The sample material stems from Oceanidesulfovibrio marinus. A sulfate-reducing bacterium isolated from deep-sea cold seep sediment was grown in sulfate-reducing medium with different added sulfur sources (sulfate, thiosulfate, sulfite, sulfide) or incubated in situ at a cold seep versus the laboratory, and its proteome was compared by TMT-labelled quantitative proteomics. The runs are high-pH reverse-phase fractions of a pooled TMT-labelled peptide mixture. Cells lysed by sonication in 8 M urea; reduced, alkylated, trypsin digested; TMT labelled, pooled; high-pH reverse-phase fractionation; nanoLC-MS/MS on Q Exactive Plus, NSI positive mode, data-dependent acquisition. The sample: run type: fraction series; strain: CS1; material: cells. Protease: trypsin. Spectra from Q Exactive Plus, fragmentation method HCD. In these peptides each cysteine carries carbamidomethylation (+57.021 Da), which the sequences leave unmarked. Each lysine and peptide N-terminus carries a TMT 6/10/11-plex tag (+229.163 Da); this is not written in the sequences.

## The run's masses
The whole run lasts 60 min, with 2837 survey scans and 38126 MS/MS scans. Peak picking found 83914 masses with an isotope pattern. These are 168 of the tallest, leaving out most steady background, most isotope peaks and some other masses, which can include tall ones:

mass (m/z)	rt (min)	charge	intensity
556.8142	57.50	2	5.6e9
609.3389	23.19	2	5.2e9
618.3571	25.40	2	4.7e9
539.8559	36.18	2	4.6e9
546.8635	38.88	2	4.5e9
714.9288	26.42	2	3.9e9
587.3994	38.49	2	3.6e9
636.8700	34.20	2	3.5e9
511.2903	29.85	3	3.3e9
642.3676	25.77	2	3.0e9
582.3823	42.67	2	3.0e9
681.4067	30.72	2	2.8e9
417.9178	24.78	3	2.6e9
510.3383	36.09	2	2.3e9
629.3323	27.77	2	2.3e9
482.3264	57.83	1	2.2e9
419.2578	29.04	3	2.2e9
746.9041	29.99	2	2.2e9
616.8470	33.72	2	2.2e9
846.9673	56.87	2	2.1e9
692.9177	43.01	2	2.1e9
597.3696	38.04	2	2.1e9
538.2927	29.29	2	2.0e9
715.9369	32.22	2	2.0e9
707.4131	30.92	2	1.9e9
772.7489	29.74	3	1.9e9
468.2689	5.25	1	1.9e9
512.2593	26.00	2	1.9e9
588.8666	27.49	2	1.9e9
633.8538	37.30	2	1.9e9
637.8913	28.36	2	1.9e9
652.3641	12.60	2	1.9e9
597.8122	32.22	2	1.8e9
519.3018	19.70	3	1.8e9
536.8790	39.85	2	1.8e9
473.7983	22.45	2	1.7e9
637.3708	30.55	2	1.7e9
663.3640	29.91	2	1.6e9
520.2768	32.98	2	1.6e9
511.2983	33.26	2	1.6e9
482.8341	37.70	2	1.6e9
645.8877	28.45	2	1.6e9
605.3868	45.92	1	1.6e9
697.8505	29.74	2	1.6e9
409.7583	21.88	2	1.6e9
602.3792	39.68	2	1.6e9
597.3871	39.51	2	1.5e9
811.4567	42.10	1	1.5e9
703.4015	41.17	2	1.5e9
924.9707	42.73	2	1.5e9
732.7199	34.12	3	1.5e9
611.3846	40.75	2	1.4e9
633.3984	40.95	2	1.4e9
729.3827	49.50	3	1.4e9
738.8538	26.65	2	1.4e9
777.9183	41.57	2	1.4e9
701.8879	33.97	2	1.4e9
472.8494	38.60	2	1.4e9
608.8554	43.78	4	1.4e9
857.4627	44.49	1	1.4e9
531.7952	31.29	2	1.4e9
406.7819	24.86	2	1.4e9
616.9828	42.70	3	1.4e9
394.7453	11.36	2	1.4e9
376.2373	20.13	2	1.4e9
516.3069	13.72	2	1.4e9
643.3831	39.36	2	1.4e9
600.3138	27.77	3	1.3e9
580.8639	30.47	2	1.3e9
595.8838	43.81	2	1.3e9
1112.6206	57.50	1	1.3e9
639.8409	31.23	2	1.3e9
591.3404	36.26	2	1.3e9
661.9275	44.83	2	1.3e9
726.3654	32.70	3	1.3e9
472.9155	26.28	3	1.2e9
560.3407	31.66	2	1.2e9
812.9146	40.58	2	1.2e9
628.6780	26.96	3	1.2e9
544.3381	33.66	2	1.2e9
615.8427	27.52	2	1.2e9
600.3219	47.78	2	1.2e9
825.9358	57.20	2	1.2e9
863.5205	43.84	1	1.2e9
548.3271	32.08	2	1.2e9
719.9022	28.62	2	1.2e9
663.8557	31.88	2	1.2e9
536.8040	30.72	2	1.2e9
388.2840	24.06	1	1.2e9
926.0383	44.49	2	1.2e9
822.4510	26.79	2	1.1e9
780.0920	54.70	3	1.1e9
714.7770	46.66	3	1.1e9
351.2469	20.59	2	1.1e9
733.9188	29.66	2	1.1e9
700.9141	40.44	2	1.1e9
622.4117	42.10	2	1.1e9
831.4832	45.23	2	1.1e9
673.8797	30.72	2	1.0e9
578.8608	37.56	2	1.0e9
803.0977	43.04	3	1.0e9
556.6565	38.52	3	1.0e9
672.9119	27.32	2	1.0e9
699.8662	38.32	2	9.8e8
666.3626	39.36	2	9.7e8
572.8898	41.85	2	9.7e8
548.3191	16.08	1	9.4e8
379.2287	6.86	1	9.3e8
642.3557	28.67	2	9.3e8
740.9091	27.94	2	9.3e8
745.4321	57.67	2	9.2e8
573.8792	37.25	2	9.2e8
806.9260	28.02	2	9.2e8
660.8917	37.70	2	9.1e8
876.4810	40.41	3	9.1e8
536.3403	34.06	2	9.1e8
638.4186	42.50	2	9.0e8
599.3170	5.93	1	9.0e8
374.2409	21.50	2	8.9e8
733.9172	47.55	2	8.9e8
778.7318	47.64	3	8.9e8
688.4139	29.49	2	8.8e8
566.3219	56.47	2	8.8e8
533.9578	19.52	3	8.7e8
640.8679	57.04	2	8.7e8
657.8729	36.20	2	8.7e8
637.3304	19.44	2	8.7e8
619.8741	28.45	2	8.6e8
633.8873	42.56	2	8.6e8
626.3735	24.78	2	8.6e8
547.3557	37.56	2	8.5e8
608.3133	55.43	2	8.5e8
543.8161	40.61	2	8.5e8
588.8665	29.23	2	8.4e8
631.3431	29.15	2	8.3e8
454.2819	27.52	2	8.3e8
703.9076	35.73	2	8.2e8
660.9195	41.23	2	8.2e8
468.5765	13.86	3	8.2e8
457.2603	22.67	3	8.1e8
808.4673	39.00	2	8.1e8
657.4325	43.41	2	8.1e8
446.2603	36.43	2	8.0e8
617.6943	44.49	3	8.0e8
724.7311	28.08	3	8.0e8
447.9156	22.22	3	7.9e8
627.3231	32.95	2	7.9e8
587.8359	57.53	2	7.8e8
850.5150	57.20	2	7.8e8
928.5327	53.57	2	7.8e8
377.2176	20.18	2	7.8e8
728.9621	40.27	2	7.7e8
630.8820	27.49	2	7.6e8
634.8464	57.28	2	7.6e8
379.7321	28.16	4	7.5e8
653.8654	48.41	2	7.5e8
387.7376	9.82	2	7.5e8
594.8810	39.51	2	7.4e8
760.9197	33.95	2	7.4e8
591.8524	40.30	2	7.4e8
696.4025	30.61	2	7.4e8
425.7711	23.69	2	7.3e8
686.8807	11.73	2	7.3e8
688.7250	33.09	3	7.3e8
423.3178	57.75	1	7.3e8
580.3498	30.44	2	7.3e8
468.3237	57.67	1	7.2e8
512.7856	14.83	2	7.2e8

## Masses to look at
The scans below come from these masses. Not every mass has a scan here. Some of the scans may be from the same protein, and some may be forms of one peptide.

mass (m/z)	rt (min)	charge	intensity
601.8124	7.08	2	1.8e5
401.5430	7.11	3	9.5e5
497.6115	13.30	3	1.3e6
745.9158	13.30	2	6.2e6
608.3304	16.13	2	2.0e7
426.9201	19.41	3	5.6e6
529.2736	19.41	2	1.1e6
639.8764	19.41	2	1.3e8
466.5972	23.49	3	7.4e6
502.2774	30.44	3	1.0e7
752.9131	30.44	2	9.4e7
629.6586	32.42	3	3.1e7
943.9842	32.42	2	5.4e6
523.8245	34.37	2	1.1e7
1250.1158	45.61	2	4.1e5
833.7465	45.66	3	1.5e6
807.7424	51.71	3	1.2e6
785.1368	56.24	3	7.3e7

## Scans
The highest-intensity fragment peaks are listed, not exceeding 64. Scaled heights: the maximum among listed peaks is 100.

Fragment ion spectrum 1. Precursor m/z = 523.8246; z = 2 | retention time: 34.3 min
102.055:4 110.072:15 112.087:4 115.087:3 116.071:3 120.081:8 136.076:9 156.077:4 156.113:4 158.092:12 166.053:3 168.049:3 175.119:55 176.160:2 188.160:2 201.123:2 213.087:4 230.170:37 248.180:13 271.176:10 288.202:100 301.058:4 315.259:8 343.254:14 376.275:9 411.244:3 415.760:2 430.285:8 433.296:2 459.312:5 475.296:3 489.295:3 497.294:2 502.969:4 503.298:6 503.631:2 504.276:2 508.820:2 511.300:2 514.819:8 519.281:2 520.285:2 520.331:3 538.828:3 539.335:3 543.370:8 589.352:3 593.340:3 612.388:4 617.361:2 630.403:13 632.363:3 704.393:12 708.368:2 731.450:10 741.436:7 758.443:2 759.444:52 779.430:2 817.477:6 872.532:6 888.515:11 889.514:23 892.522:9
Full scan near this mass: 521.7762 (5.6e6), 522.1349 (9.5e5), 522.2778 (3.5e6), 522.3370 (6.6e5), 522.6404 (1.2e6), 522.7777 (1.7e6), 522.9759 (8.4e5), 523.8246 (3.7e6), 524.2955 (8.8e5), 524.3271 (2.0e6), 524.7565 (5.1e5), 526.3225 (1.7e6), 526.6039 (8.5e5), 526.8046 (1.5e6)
Best match: LSLSEIR [55%] or ISISEIR [45%]
Leucine and isoleucine cannot be told apart here.
Peak assignments (top candidate): [(102.055, "imm. E"), (112.087, "imm. R-NH3"), (158.092, "y1-NH3"), (175.119, "y1"), (201.123, "int SL"), (230.170, "tag ion"), (271.176, "y2-NH3"), (288.202, "y2"), (315.259, "a1"), (343.254, "b1"), (430.285, "b2"), (504.276, "y4"), (514.819, "parent-H2O++"), (543.370, "b3"), (612.388, "b4-H2O"), (617.361, "y5"), (630.403, "b4"), (704.393, "y6"), (731.450, "a5"), (741.436, "b5-H2O"), (759.444, "b5"), (872.532, "b6")]

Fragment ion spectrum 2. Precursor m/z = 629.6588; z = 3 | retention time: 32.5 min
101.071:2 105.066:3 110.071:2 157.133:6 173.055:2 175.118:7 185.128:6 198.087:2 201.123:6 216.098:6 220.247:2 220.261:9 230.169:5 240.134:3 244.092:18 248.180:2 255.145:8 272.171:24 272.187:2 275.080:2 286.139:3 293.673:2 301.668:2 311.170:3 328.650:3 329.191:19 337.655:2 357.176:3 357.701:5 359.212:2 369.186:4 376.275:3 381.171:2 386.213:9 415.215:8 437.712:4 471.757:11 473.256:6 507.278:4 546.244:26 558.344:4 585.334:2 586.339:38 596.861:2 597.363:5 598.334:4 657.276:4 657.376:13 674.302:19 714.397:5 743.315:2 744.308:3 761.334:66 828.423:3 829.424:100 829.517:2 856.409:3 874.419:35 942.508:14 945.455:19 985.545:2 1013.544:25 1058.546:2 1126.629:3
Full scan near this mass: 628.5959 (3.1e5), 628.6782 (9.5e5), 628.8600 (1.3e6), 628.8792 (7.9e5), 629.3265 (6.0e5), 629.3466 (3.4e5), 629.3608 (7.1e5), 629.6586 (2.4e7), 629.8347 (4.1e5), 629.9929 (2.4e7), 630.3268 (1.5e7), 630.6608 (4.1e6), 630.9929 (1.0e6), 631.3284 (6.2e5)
Best match: EGGIAGDLALSQCNPR [99%]
Peak assignments: [(101.071, "imm. Q"), (157.133, "int IA-CO"), (173.055, "int GD"), (175.118, "y1"), (185.128, "int IA"), (198.087, "int SQ-H2O"), (201.123, "int LS"), (216.098, "int SQ"), (230.169, "tag ion"), (244.092, "int AGD"), (255.145, "y2-NH3"), (272.171, "y2"), (275.080, "int CN"), (286.139, "int GDL"), (337.655, "y5++"), (357.176, "int IAGD"), (359.212, "b1"), (369.186, "y3-NH3"), (381.171, "y6++"), (386.213, "y3"), (437.712, "y7++"), (473.256, "b3"), (546.244, "y4"), (558.344, "a4"), (586.339, "b4"), (657.276, "y5-NH3"), (657.376, "b5"), (674.302, "y5"), (714.397, "b6"), (744.308, "y6-NH3"), (761.334, "y6"), (829.424, "b7"), (856.409, "y7-H2O"), (874.419, "y7"), (942.508, "b8"), (945.455, "y8"), (985.545, "a9"), (1013.544, "b9"), (1058.546, "y9"), (1126.629, "b10")]

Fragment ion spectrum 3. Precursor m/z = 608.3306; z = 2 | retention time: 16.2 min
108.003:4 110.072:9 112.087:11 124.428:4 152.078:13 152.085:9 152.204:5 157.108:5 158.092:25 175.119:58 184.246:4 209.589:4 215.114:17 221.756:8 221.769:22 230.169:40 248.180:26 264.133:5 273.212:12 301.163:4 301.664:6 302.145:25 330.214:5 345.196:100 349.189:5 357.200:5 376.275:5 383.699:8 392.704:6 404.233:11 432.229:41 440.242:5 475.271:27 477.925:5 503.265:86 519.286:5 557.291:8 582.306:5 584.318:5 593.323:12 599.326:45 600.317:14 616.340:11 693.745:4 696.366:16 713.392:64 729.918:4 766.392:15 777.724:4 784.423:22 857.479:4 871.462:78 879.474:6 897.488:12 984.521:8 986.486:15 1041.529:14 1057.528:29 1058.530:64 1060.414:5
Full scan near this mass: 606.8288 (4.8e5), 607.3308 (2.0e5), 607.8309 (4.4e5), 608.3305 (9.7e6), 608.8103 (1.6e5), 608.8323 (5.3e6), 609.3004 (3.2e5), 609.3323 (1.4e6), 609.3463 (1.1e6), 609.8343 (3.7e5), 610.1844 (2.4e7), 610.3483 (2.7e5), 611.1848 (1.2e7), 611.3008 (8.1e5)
Best match: DSAPPSLSGR [99%]
Peak assignments: [(112.087, "imm. R-NH3"), (157.108, "y1-H2O"), (158.092, "y1-NH3"), (175.119, "y1"), (215.114, "y2-NH3"), (230.169, "tag ion"), (301.163, "y3-H2O"), (302.145, "y3-NH3"), (345.196, "b1"), (357.200, "y7++"), (404.233, "a2"), (432.229, "b2"), (475.271, "a3"), (503.265, "b3"), (519.286, "y5"), (582.306, "b4-H2O"), (599.326, "parent-H2O++"), (600.317, "b4"), (616.340, "y6"), (696.366, "y7-NH3"), (713.392, "y7"), (766.392, "b6-H2O"), (784.423, "y8"), (871.462, "y9"), (879.474, "b7-H2O"), (897.488, "b7"), (984.521, "b8")]

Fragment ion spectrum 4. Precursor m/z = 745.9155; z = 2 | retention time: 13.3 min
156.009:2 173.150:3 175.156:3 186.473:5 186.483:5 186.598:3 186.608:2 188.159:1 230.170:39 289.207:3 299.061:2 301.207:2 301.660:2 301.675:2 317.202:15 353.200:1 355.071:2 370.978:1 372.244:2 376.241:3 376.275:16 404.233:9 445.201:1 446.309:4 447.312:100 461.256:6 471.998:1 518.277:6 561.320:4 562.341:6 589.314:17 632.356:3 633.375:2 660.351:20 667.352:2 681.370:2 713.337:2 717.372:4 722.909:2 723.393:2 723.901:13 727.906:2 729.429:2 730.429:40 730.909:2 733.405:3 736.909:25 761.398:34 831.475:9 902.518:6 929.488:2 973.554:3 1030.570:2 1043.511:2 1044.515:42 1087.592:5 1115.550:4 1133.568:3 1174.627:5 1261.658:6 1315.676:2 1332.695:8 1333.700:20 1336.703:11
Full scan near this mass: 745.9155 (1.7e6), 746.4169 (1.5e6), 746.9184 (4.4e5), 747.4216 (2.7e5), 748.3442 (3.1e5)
Best match: SSGGAATPADAK [99%]
Peak assignments: [(230.170, "tag ion"), (289.207, "a1"), (317.202, "b1"), (376.241, "a2"), (376.275, "y1"), (404.233, "b2"), (447.312, "y2"), (461.256, "b3"), (518.277, "b4"), (561.320, "a5"), (562.341, "y3"), (589.314, "b5"), (632.356, "a6"), (633.375, "y4"), (660.351, "b6"), (730.429, "y5"), (733.405, "a7"), (736.909, "parent-H2O++"), (761.398, "b7"), (831.475, "y6"), (902.518, "y7"), (929.488, "b9"), (973.554, "y8"), (1030.570, "y9"), (1044.515, "b10"), (1087.592, "y10"), (1115.550, "b11"), (1174.627, "y11")]

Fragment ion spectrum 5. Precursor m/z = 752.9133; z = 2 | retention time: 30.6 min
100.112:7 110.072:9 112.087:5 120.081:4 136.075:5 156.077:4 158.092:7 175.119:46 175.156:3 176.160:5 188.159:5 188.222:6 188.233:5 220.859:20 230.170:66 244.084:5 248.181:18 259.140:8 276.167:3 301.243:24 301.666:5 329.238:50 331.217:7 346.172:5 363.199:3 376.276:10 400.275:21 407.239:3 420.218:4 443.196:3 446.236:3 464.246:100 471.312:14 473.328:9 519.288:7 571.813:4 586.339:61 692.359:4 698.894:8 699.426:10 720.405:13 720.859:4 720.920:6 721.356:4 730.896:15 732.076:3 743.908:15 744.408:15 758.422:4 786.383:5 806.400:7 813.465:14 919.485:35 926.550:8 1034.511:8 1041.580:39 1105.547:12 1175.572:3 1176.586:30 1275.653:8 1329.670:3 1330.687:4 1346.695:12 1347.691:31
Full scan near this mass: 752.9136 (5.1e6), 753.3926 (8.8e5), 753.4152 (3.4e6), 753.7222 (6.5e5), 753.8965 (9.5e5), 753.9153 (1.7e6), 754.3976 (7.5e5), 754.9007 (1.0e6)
Best match: VAADINLDTSTR [99%]
Peak assignments: [(112.087, "imm. R-NH3"), (158.092, "y1-NH3"), (175.119, "y1"), (230.170, "tag ion"), (259.140, "y2-NH3"), (276.167, "y2"), (301.243, "a1"), (329.238, "b1"), (346.172, "y3-NH3"), (363.199, "y3"), (400.275, "b2"), (446.236, "y4-H2O"), (464.246, "y4"), (471.312, "b3"), (586.339, "b4"), (692.359, "y6"), (699.426, "b5"), (743.908, "parent-H2O++"), (744.408, "parent-H2O++ M+1"), (806.400, "y7"), (813.465, "b6"), (919.485, "y8"), (926.550, "b7"), (1034.511, "y9"), (1041.580, "b8"), (1105.547, "y10"), (1176.586, "y11")]

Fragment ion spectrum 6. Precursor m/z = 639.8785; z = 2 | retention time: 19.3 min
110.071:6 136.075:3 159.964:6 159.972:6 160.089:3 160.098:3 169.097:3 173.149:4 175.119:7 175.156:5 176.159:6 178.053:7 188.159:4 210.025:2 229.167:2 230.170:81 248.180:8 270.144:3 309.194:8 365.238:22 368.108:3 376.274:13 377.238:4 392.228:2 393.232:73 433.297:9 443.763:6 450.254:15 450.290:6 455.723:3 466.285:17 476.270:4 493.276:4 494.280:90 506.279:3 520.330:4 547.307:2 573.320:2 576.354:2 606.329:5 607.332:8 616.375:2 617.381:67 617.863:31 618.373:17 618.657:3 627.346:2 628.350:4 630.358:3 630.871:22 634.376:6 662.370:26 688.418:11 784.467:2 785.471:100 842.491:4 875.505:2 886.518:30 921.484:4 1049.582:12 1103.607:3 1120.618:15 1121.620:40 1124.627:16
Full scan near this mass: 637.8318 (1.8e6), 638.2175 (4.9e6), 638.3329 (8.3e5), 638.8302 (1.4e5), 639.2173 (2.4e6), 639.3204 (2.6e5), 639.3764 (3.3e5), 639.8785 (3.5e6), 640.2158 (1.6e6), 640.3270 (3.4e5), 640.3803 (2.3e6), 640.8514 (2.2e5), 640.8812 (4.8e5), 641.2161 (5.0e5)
Best match: YTPAPSGK [99%]
Peak assignments: [(136.075, "imm. Y"), (169.097, "int PA"), (230.170, "tag ion"), (270.144, "int TPA"), (309.194, "y4++"), (365.238, "a1"), (376.274, "y1"), (393.232, "b1"), (433.297, "y2"), (443.763, "y7++"), (466.285, "a2"), (476.270, "b2-H2O"), (494.280, "b2"), (520.330, "y3"), (573.320, "b3-H2O"), (617.381, "y4"), (630.871, "parent-H2O++"), (634.376, "a4"), (662.370, "b4"), (688.418, "y5"), (785.471, "y6"), (886.518, "y7")]

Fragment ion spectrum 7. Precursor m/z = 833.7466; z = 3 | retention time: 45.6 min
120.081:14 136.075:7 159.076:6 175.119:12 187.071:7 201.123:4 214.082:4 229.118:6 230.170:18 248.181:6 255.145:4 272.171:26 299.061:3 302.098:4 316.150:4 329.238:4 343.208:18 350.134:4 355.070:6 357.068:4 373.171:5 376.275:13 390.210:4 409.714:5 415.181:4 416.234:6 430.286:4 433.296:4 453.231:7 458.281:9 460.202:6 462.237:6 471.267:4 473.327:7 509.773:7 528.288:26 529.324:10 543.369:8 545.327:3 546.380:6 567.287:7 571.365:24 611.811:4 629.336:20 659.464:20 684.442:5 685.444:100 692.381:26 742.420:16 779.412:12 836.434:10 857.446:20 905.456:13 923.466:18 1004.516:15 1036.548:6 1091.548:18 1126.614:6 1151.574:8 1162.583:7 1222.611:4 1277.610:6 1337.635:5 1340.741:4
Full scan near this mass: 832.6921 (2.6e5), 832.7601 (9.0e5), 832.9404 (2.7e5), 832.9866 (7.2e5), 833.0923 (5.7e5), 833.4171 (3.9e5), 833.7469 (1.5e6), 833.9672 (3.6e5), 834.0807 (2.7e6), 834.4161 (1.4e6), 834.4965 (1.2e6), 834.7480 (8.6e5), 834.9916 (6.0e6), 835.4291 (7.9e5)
Best match: ADLYSGSLDADASFDLTGQAPR [99%]
Peak assignments: [(120.081, "imm. F"), (136.075, "imm. Y"), (159.076, "int AS"), (175.119, "y1"), (187.071, "int DA"), (201.123, "int SL"), (229.118, "int DL"), (230.170, "tag ion"), (255.145, "y2-NH3"), (272.171, "y2"), (302.098, "int DAD"), (316.150, "int SLD"), (343.208, "y3"), (350.134, "int SFD"), (373.171, "int GSLD"), (415.181, "int LDAD"), (416.234, "b2"), (471.267, "y4"), (528.288, "y5"), (629.336, "y6"), (692.381, "b4"), (742.420, "y7"), (779.412, "b5"), (836.434, "b6"), (857.446, "y8"), (905.456, "b7-H2O"), (923.466, "b7"), (1004.516, "y9"), (1036.548, "b8"), (1091.548, "y10"), (1151.574, "b9"), (1162.583, "y11"), (1222.611, "b10"), (1277.610, "y12"), (1337.635, "b11")]

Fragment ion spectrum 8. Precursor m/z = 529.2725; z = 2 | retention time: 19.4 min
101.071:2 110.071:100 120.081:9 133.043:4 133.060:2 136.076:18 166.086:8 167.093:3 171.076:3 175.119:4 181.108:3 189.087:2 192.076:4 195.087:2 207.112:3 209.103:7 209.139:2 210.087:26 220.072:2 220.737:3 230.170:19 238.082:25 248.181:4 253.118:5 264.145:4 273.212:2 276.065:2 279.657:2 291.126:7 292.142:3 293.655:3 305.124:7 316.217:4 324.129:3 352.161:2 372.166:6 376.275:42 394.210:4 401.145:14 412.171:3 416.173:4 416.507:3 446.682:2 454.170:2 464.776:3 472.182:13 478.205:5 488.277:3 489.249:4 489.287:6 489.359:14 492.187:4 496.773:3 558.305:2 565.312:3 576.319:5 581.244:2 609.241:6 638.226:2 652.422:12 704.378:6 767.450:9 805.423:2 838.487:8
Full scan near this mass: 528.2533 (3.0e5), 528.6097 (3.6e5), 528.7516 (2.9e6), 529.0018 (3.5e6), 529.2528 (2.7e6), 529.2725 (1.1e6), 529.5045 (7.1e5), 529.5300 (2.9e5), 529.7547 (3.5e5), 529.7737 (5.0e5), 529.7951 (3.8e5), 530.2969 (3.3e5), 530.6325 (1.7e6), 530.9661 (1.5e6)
Best match: SATSQTSF [70%]
Peak assignments: [(101.071, "imm. Q"), (120.081, "imm. F"), (166.086, "y1"), (230.170, "tag ion"), (253.118, "y2"), (489.287, "b3"), (558.305, "b4-H2O"), (576.319, "b4"), (704.378, "b5"), (805.423, "b6")]

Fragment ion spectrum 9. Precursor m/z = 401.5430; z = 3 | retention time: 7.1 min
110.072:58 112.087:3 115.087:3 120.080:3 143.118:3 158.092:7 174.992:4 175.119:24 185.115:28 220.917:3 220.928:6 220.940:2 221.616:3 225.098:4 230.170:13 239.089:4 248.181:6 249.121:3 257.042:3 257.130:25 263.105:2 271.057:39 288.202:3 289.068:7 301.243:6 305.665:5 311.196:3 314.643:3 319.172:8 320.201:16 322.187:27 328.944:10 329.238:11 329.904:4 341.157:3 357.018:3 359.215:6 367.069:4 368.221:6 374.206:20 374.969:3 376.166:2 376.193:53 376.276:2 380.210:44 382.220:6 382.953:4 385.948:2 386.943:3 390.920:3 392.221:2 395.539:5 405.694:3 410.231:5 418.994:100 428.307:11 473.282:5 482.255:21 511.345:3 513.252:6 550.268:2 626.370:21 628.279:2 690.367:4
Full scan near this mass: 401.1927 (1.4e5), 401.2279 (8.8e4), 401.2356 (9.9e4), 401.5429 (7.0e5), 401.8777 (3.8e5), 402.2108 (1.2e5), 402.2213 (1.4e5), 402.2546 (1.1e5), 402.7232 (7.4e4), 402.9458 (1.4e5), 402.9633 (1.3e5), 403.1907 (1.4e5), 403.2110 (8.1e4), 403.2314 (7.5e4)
Best match: VVM[+15.9949]DHGSGR [99%]
Peak assignments: [(110.072, "imm. H"), (112.087, "imm. R-NH3"), (158.092, "y1-NH3"), (175.119, "y1"), (230.170, "tag ion"), (257.130, "y5++"), (301.243, "a1"), (314.643, "y6++"), (319.172, "y3"), (329.238, "b1"), (376.193, "y4"), (380.210, "parent-CH4SO+++"), (395.539, "parent-H2O+++"), (428.307, "b2"), (511.345, "b3-CH4SO"), (513.252, "y5"), (626.370, "b4-CH4SO"), (628.279, "y6"), (690.367, "b4")]

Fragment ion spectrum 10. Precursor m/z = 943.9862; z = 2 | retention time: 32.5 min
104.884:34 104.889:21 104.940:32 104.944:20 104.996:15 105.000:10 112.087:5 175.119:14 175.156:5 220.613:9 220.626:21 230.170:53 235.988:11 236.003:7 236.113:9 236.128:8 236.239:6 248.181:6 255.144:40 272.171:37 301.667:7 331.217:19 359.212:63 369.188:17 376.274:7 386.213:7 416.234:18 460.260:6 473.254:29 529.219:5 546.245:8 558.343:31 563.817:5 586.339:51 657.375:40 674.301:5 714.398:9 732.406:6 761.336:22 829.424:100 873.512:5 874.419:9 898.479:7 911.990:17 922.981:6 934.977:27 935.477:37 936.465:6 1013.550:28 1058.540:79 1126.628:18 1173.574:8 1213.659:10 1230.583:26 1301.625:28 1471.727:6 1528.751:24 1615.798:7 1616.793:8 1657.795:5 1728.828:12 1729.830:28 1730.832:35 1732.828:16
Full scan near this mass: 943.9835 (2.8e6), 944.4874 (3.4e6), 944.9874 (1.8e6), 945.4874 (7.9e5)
The same neutral mass as scan 2, at another charge and at about the same time. The peaks in common include scan 2's y1, y2, y3, y4, y5, y6, y7 and y9.
Best match: EGGIAGDLALSQCNPR [99%]
Peak assignments: [(112.087, "imm. R-NH3"), (175.119, "y1"), (230.170, "tag ion"), (255.144, "y2-NH3"), (272.171, "y2"), (331.217, "a1"), (359.212, "b1"), (369.188, "y3-NH3"), (386.213, "y3"), (416.234, "b2"), (473.254, "b3"), (529.219, "y4-NH3"), (546.245, "y4"), (558.343, "a4"), (586.339, "b4"), (657.375, "b5"), (674.301, "y5"), (714.398, "b6"), (761.336, "y6"), (829.424, "b7"), (874.419, "y7"), (934.977, "parent-H2O++"), (935.477, "parent-NH3++"), (1013.550, "b9"), (1058.540, "y9"), (1126.628, "b10"), (1173.574, "y10"), (1213.659, "b11"), (1230.583, "y11"), (1301.625, "y12"), (1471.727, "y14"), (1528.751, "y15"), (1615.798, "b14"), (1616.793, "b14 M+1")]

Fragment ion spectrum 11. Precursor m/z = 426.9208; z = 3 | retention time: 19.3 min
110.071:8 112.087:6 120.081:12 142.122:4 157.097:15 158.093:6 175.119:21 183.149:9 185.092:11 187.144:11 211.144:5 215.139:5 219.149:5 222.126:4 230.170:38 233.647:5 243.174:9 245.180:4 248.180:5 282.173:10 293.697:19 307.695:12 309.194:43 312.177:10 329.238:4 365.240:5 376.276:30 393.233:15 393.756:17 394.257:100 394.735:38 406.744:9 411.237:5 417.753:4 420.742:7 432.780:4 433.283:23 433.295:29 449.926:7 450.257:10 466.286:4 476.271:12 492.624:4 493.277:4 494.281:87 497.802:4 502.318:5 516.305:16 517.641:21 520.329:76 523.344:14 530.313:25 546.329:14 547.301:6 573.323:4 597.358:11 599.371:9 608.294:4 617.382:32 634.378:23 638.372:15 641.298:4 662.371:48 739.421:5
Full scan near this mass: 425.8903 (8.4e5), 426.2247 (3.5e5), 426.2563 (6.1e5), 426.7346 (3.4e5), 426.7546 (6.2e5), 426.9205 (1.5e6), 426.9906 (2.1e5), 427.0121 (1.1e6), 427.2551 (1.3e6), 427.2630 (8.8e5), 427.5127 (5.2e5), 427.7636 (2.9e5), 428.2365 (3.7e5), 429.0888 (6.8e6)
Same neutral mass as scan 6, at another charge and at about the same time. Shared peaks include that scan's b1, b2, b4, y1, y2, y3, y4 and y4++.
Best match: YTPAPSGK [99%]
Peak assignments: [(230.170, "tag ion"), (309.194, "y4++"), (365.240, "a1"), (376.276, "y1"), (393.233, "b1"), (433.295, "y2"), (466.286, "a2"), (476.271, "b2-H2O"), (494.281, "b2"), (502.318, "y3-H2O"), (520.329, "y3"), (573.323, "b3-H2O"), (599.371, "y4-H2O"), (617.382, "y4"), (634.378, "a4"), (662.371, "b4")]

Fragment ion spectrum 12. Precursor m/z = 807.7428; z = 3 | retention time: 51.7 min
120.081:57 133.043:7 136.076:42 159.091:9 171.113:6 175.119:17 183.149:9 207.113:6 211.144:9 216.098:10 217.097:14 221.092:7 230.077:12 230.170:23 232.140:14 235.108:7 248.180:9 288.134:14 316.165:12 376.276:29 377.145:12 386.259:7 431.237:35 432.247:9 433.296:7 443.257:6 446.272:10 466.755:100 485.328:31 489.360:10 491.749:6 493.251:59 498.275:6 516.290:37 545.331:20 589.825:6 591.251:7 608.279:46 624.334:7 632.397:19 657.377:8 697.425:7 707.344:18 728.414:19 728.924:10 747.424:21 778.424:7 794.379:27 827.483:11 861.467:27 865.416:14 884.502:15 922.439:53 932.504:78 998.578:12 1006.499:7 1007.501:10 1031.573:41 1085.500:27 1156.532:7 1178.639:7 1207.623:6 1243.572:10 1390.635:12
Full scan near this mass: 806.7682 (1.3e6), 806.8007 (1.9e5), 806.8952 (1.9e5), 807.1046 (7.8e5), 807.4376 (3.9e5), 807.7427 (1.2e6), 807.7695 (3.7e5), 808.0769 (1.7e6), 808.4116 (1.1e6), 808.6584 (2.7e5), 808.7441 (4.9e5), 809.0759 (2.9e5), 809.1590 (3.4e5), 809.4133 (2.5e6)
Best match: GVVFDNAVFSAYGASVN[+0.9840]GNFR [99%]
Peak assignments: [(120.081, "imm. F"), (136.076, "imm. Y"), (171.113, "int AV"), (175.119, "y1"), (207.113, "int FS-CO"), (216.098, "int GAS"), (217.097, "int FS-H2O"), (221.092, "int YG"), (230.077, "int DN"), (230.170, "tag ion"), (235.108, "int FS"), (377.145, "int FDN"), (386.259, "b2"), (485.328, "b3"), (493.251, "y4"), (591.251, "y5-NH3"), (608.279, "y5"), (632.397, "b4"), (707.344, "y6"), (747.424, "b5"), (794.379, "y7"), (861.467, "b6"), (865.416, "y8"), (922.439, "y9"), (932.504, "b7"), (1031.573, "b8"), (1085.500, "y10"), (1156.532, "y11"), (1178.639, "b9"), (1243.572, "y12"), (1390.635, "y13")]

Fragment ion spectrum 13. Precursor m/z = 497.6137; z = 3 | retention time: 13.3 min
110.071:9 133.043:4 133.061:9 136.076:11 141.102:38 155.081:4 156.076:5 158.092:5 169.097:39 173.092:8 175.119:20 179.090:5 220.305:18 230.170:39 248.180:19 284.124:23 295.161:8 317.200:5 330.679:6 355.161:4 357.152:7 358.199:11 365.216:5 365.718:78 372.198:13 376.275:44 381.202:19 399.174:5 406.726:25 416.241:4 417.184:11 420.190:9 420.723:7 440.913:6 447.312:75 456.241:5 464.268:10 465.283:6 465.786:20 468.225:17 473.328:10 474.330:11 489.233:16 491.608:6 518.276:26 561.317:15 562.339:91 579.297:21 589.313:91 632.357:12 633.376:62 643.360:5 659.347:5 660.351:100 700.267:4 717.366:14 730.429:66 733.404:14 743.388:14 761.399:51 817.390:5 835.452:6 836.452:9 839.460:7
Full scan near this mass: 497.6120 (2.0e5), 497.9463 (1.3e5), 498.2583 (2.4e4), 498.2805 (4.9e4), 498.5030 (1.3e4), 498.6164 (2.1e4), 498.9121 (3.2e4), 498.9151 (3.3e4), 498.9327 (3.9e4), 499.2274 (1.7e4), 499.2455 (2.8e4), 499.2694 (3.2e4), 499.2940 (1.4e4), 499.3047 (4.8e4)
The same neutral mass as scan 4, at another charge and at about the same time. Shared peaks include scan 4's b5, b6, b7, y1, y2, y3, y4 and y5.
Best match: SSGGAATPADAK [99%]
Peak assignments: [(141.102, "int PA-CO"), (155.081, "int AT-H2O"), (169.097, "int PA"), (173.092, "int AT"), (230.170, "tag ion"), (284.124, "int PAD"), (317.200, "b1"), (355.161, "int PADA"), (365.718, "y5++"), (376.275, "y1"), (416.241, "y6++"), (447.312, "y2"), (491.608, "parent-H2O+++"), (518.276, "b4"), (561.317, "a5"), (562.339, "y3"), (579.297, "y11-NH3++"), (589.313, "b5"), (632.357, "a6"), (633.376, "y4"), (660.351, "b6"), (730.429, "y5"), (733.404, "a7"), (743.388, "b7-H2O"), (761.399, "b7")]

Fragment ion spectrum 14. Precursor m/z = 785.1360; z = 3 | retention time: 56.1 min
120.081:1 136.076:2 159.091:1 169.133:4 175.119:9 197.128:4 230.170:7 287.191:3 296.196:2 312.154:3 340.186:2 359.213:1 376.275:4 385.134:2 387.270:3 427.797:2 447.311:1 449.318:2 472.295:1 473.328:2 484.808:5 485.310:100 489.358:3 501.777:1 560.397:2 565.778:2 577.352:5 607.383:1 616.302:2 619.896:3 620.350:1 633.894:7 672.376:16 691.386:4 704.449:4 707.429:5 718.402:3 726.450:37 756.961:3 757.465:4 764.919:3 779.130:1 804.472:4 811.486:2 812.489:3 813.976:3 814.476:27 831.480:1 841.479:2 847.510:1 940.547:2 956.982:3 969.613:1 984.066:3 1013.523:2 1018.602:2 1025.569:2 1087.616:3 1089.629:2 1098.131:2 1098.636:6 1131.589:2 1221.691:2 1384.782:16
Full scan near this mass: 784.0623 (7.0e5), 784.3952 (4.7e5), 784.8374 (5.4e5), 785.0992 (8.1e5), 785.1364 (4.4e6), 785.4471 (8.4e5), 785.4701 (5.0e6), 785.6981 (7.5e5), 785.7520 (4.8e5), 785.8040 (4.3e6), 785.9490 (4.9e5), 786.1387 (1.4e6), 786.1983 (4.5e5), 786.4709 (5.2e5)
Best match: GPLKDPSIFVDPIELVR [99%]
Peak assignments: [(120.081, "imm. F"), (175.119, "y1"), (230.170, "tag ion"), (287.191, "b1"), (312.154, "int VDP"), (340.186, "int PIE"), (387.270, "y3"), (427.797, "b4++"), (485.310, "b5++"), (577.352, "b7++"), (633.894, "b8++"), (707.429, "b9++"), (726.450, "y6"), (756.961, "b10++"), (757.465, "b10++ M+1"), (779.130, "parent-H2O+++"), (814.476, "b11++"), (841.479, "y7"), (940.547, "y8"), (969.613, "b5"), (984.066, "b14++"), (1087.616, "y9"), (1384.782, "y12")]

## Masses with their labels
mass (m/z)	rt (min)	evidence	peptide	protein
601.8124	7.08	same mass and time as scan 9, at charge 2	VVM[+15.9949]DHGSGR	AsmA family protein (A0ABX6NL10)
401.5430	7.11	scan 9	VVM[+15.9949]DHGSGR	AsmA family protein (A0ABX6NL10)
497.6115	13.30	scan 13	SSGGAATPADAK	AsmA family protein (A0ABX6NL10)
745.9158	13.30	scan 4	SSGGAATPADAK	AsmA family protein (A0ABX6NL10)
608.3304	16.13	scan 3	DSAPPSLSGR	AsmA family protein (A0ABX6NL10)
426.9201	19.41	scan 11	YTPAPSGK	AsmA family protein (A0ABX6NL10)
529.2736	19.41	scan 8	SATSQTSF (uncertain)	AsmA family protein (A0ABX6NL10), if the peptide is right
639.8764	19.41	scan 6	YTPAPSGK	AsmA family protein (A0ABX6NL10)
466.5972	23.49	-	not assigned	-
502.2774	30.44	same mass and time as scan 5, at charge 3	VAADINLDTSTR	AsmA family protein (A0ABX6NL10)
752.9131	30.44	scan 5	VAADINLDTSTR	AsmA family protein (A0ABX6NL10)
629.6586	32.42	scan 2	EGGIAGDLALSQCNPR	AsmA family protein (A0ABX6NL10)
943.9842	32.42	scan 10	EGGIAGDLALSQCNPR	AsmA family protein (A0ABX6NL10)
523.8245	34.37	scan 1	LSLSEIR (I or L uncertain)	AsmA family protein (A0ABX6NL10)
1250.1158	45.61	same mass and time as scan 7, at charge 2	ADLYSGSLDADASFDLTGQAPR	AsmA family protein (A0ABX6NL10)
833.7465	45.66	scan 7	ADLYSGSLDADASFDLTGQAPR	AsmA family protein (A0ABX6NL10)
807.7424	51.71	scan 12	GVVFDNAVFSAYGASVN[+0.9840]GNFR	AsmA family protein (A0ABX6NL10)
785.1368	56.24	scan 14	GPLKDPSIFVDPIELVR	AsmA family protein (A0ABX6NL10)

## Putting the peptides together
- Scans 1, 2, 3, 4, 5, 6, 7, 9, 10, 11, 12, 13 and 14: 10 peptides of AsmA family protein (E8L03_19130, A0ABX6NL10). These scans cover residues 194-200, 233-241, 267-299, 306-321, 381-390, 401-408, 417-428, 470-491 and 644-660 of its 744 residues. Scan 8 may belong here too.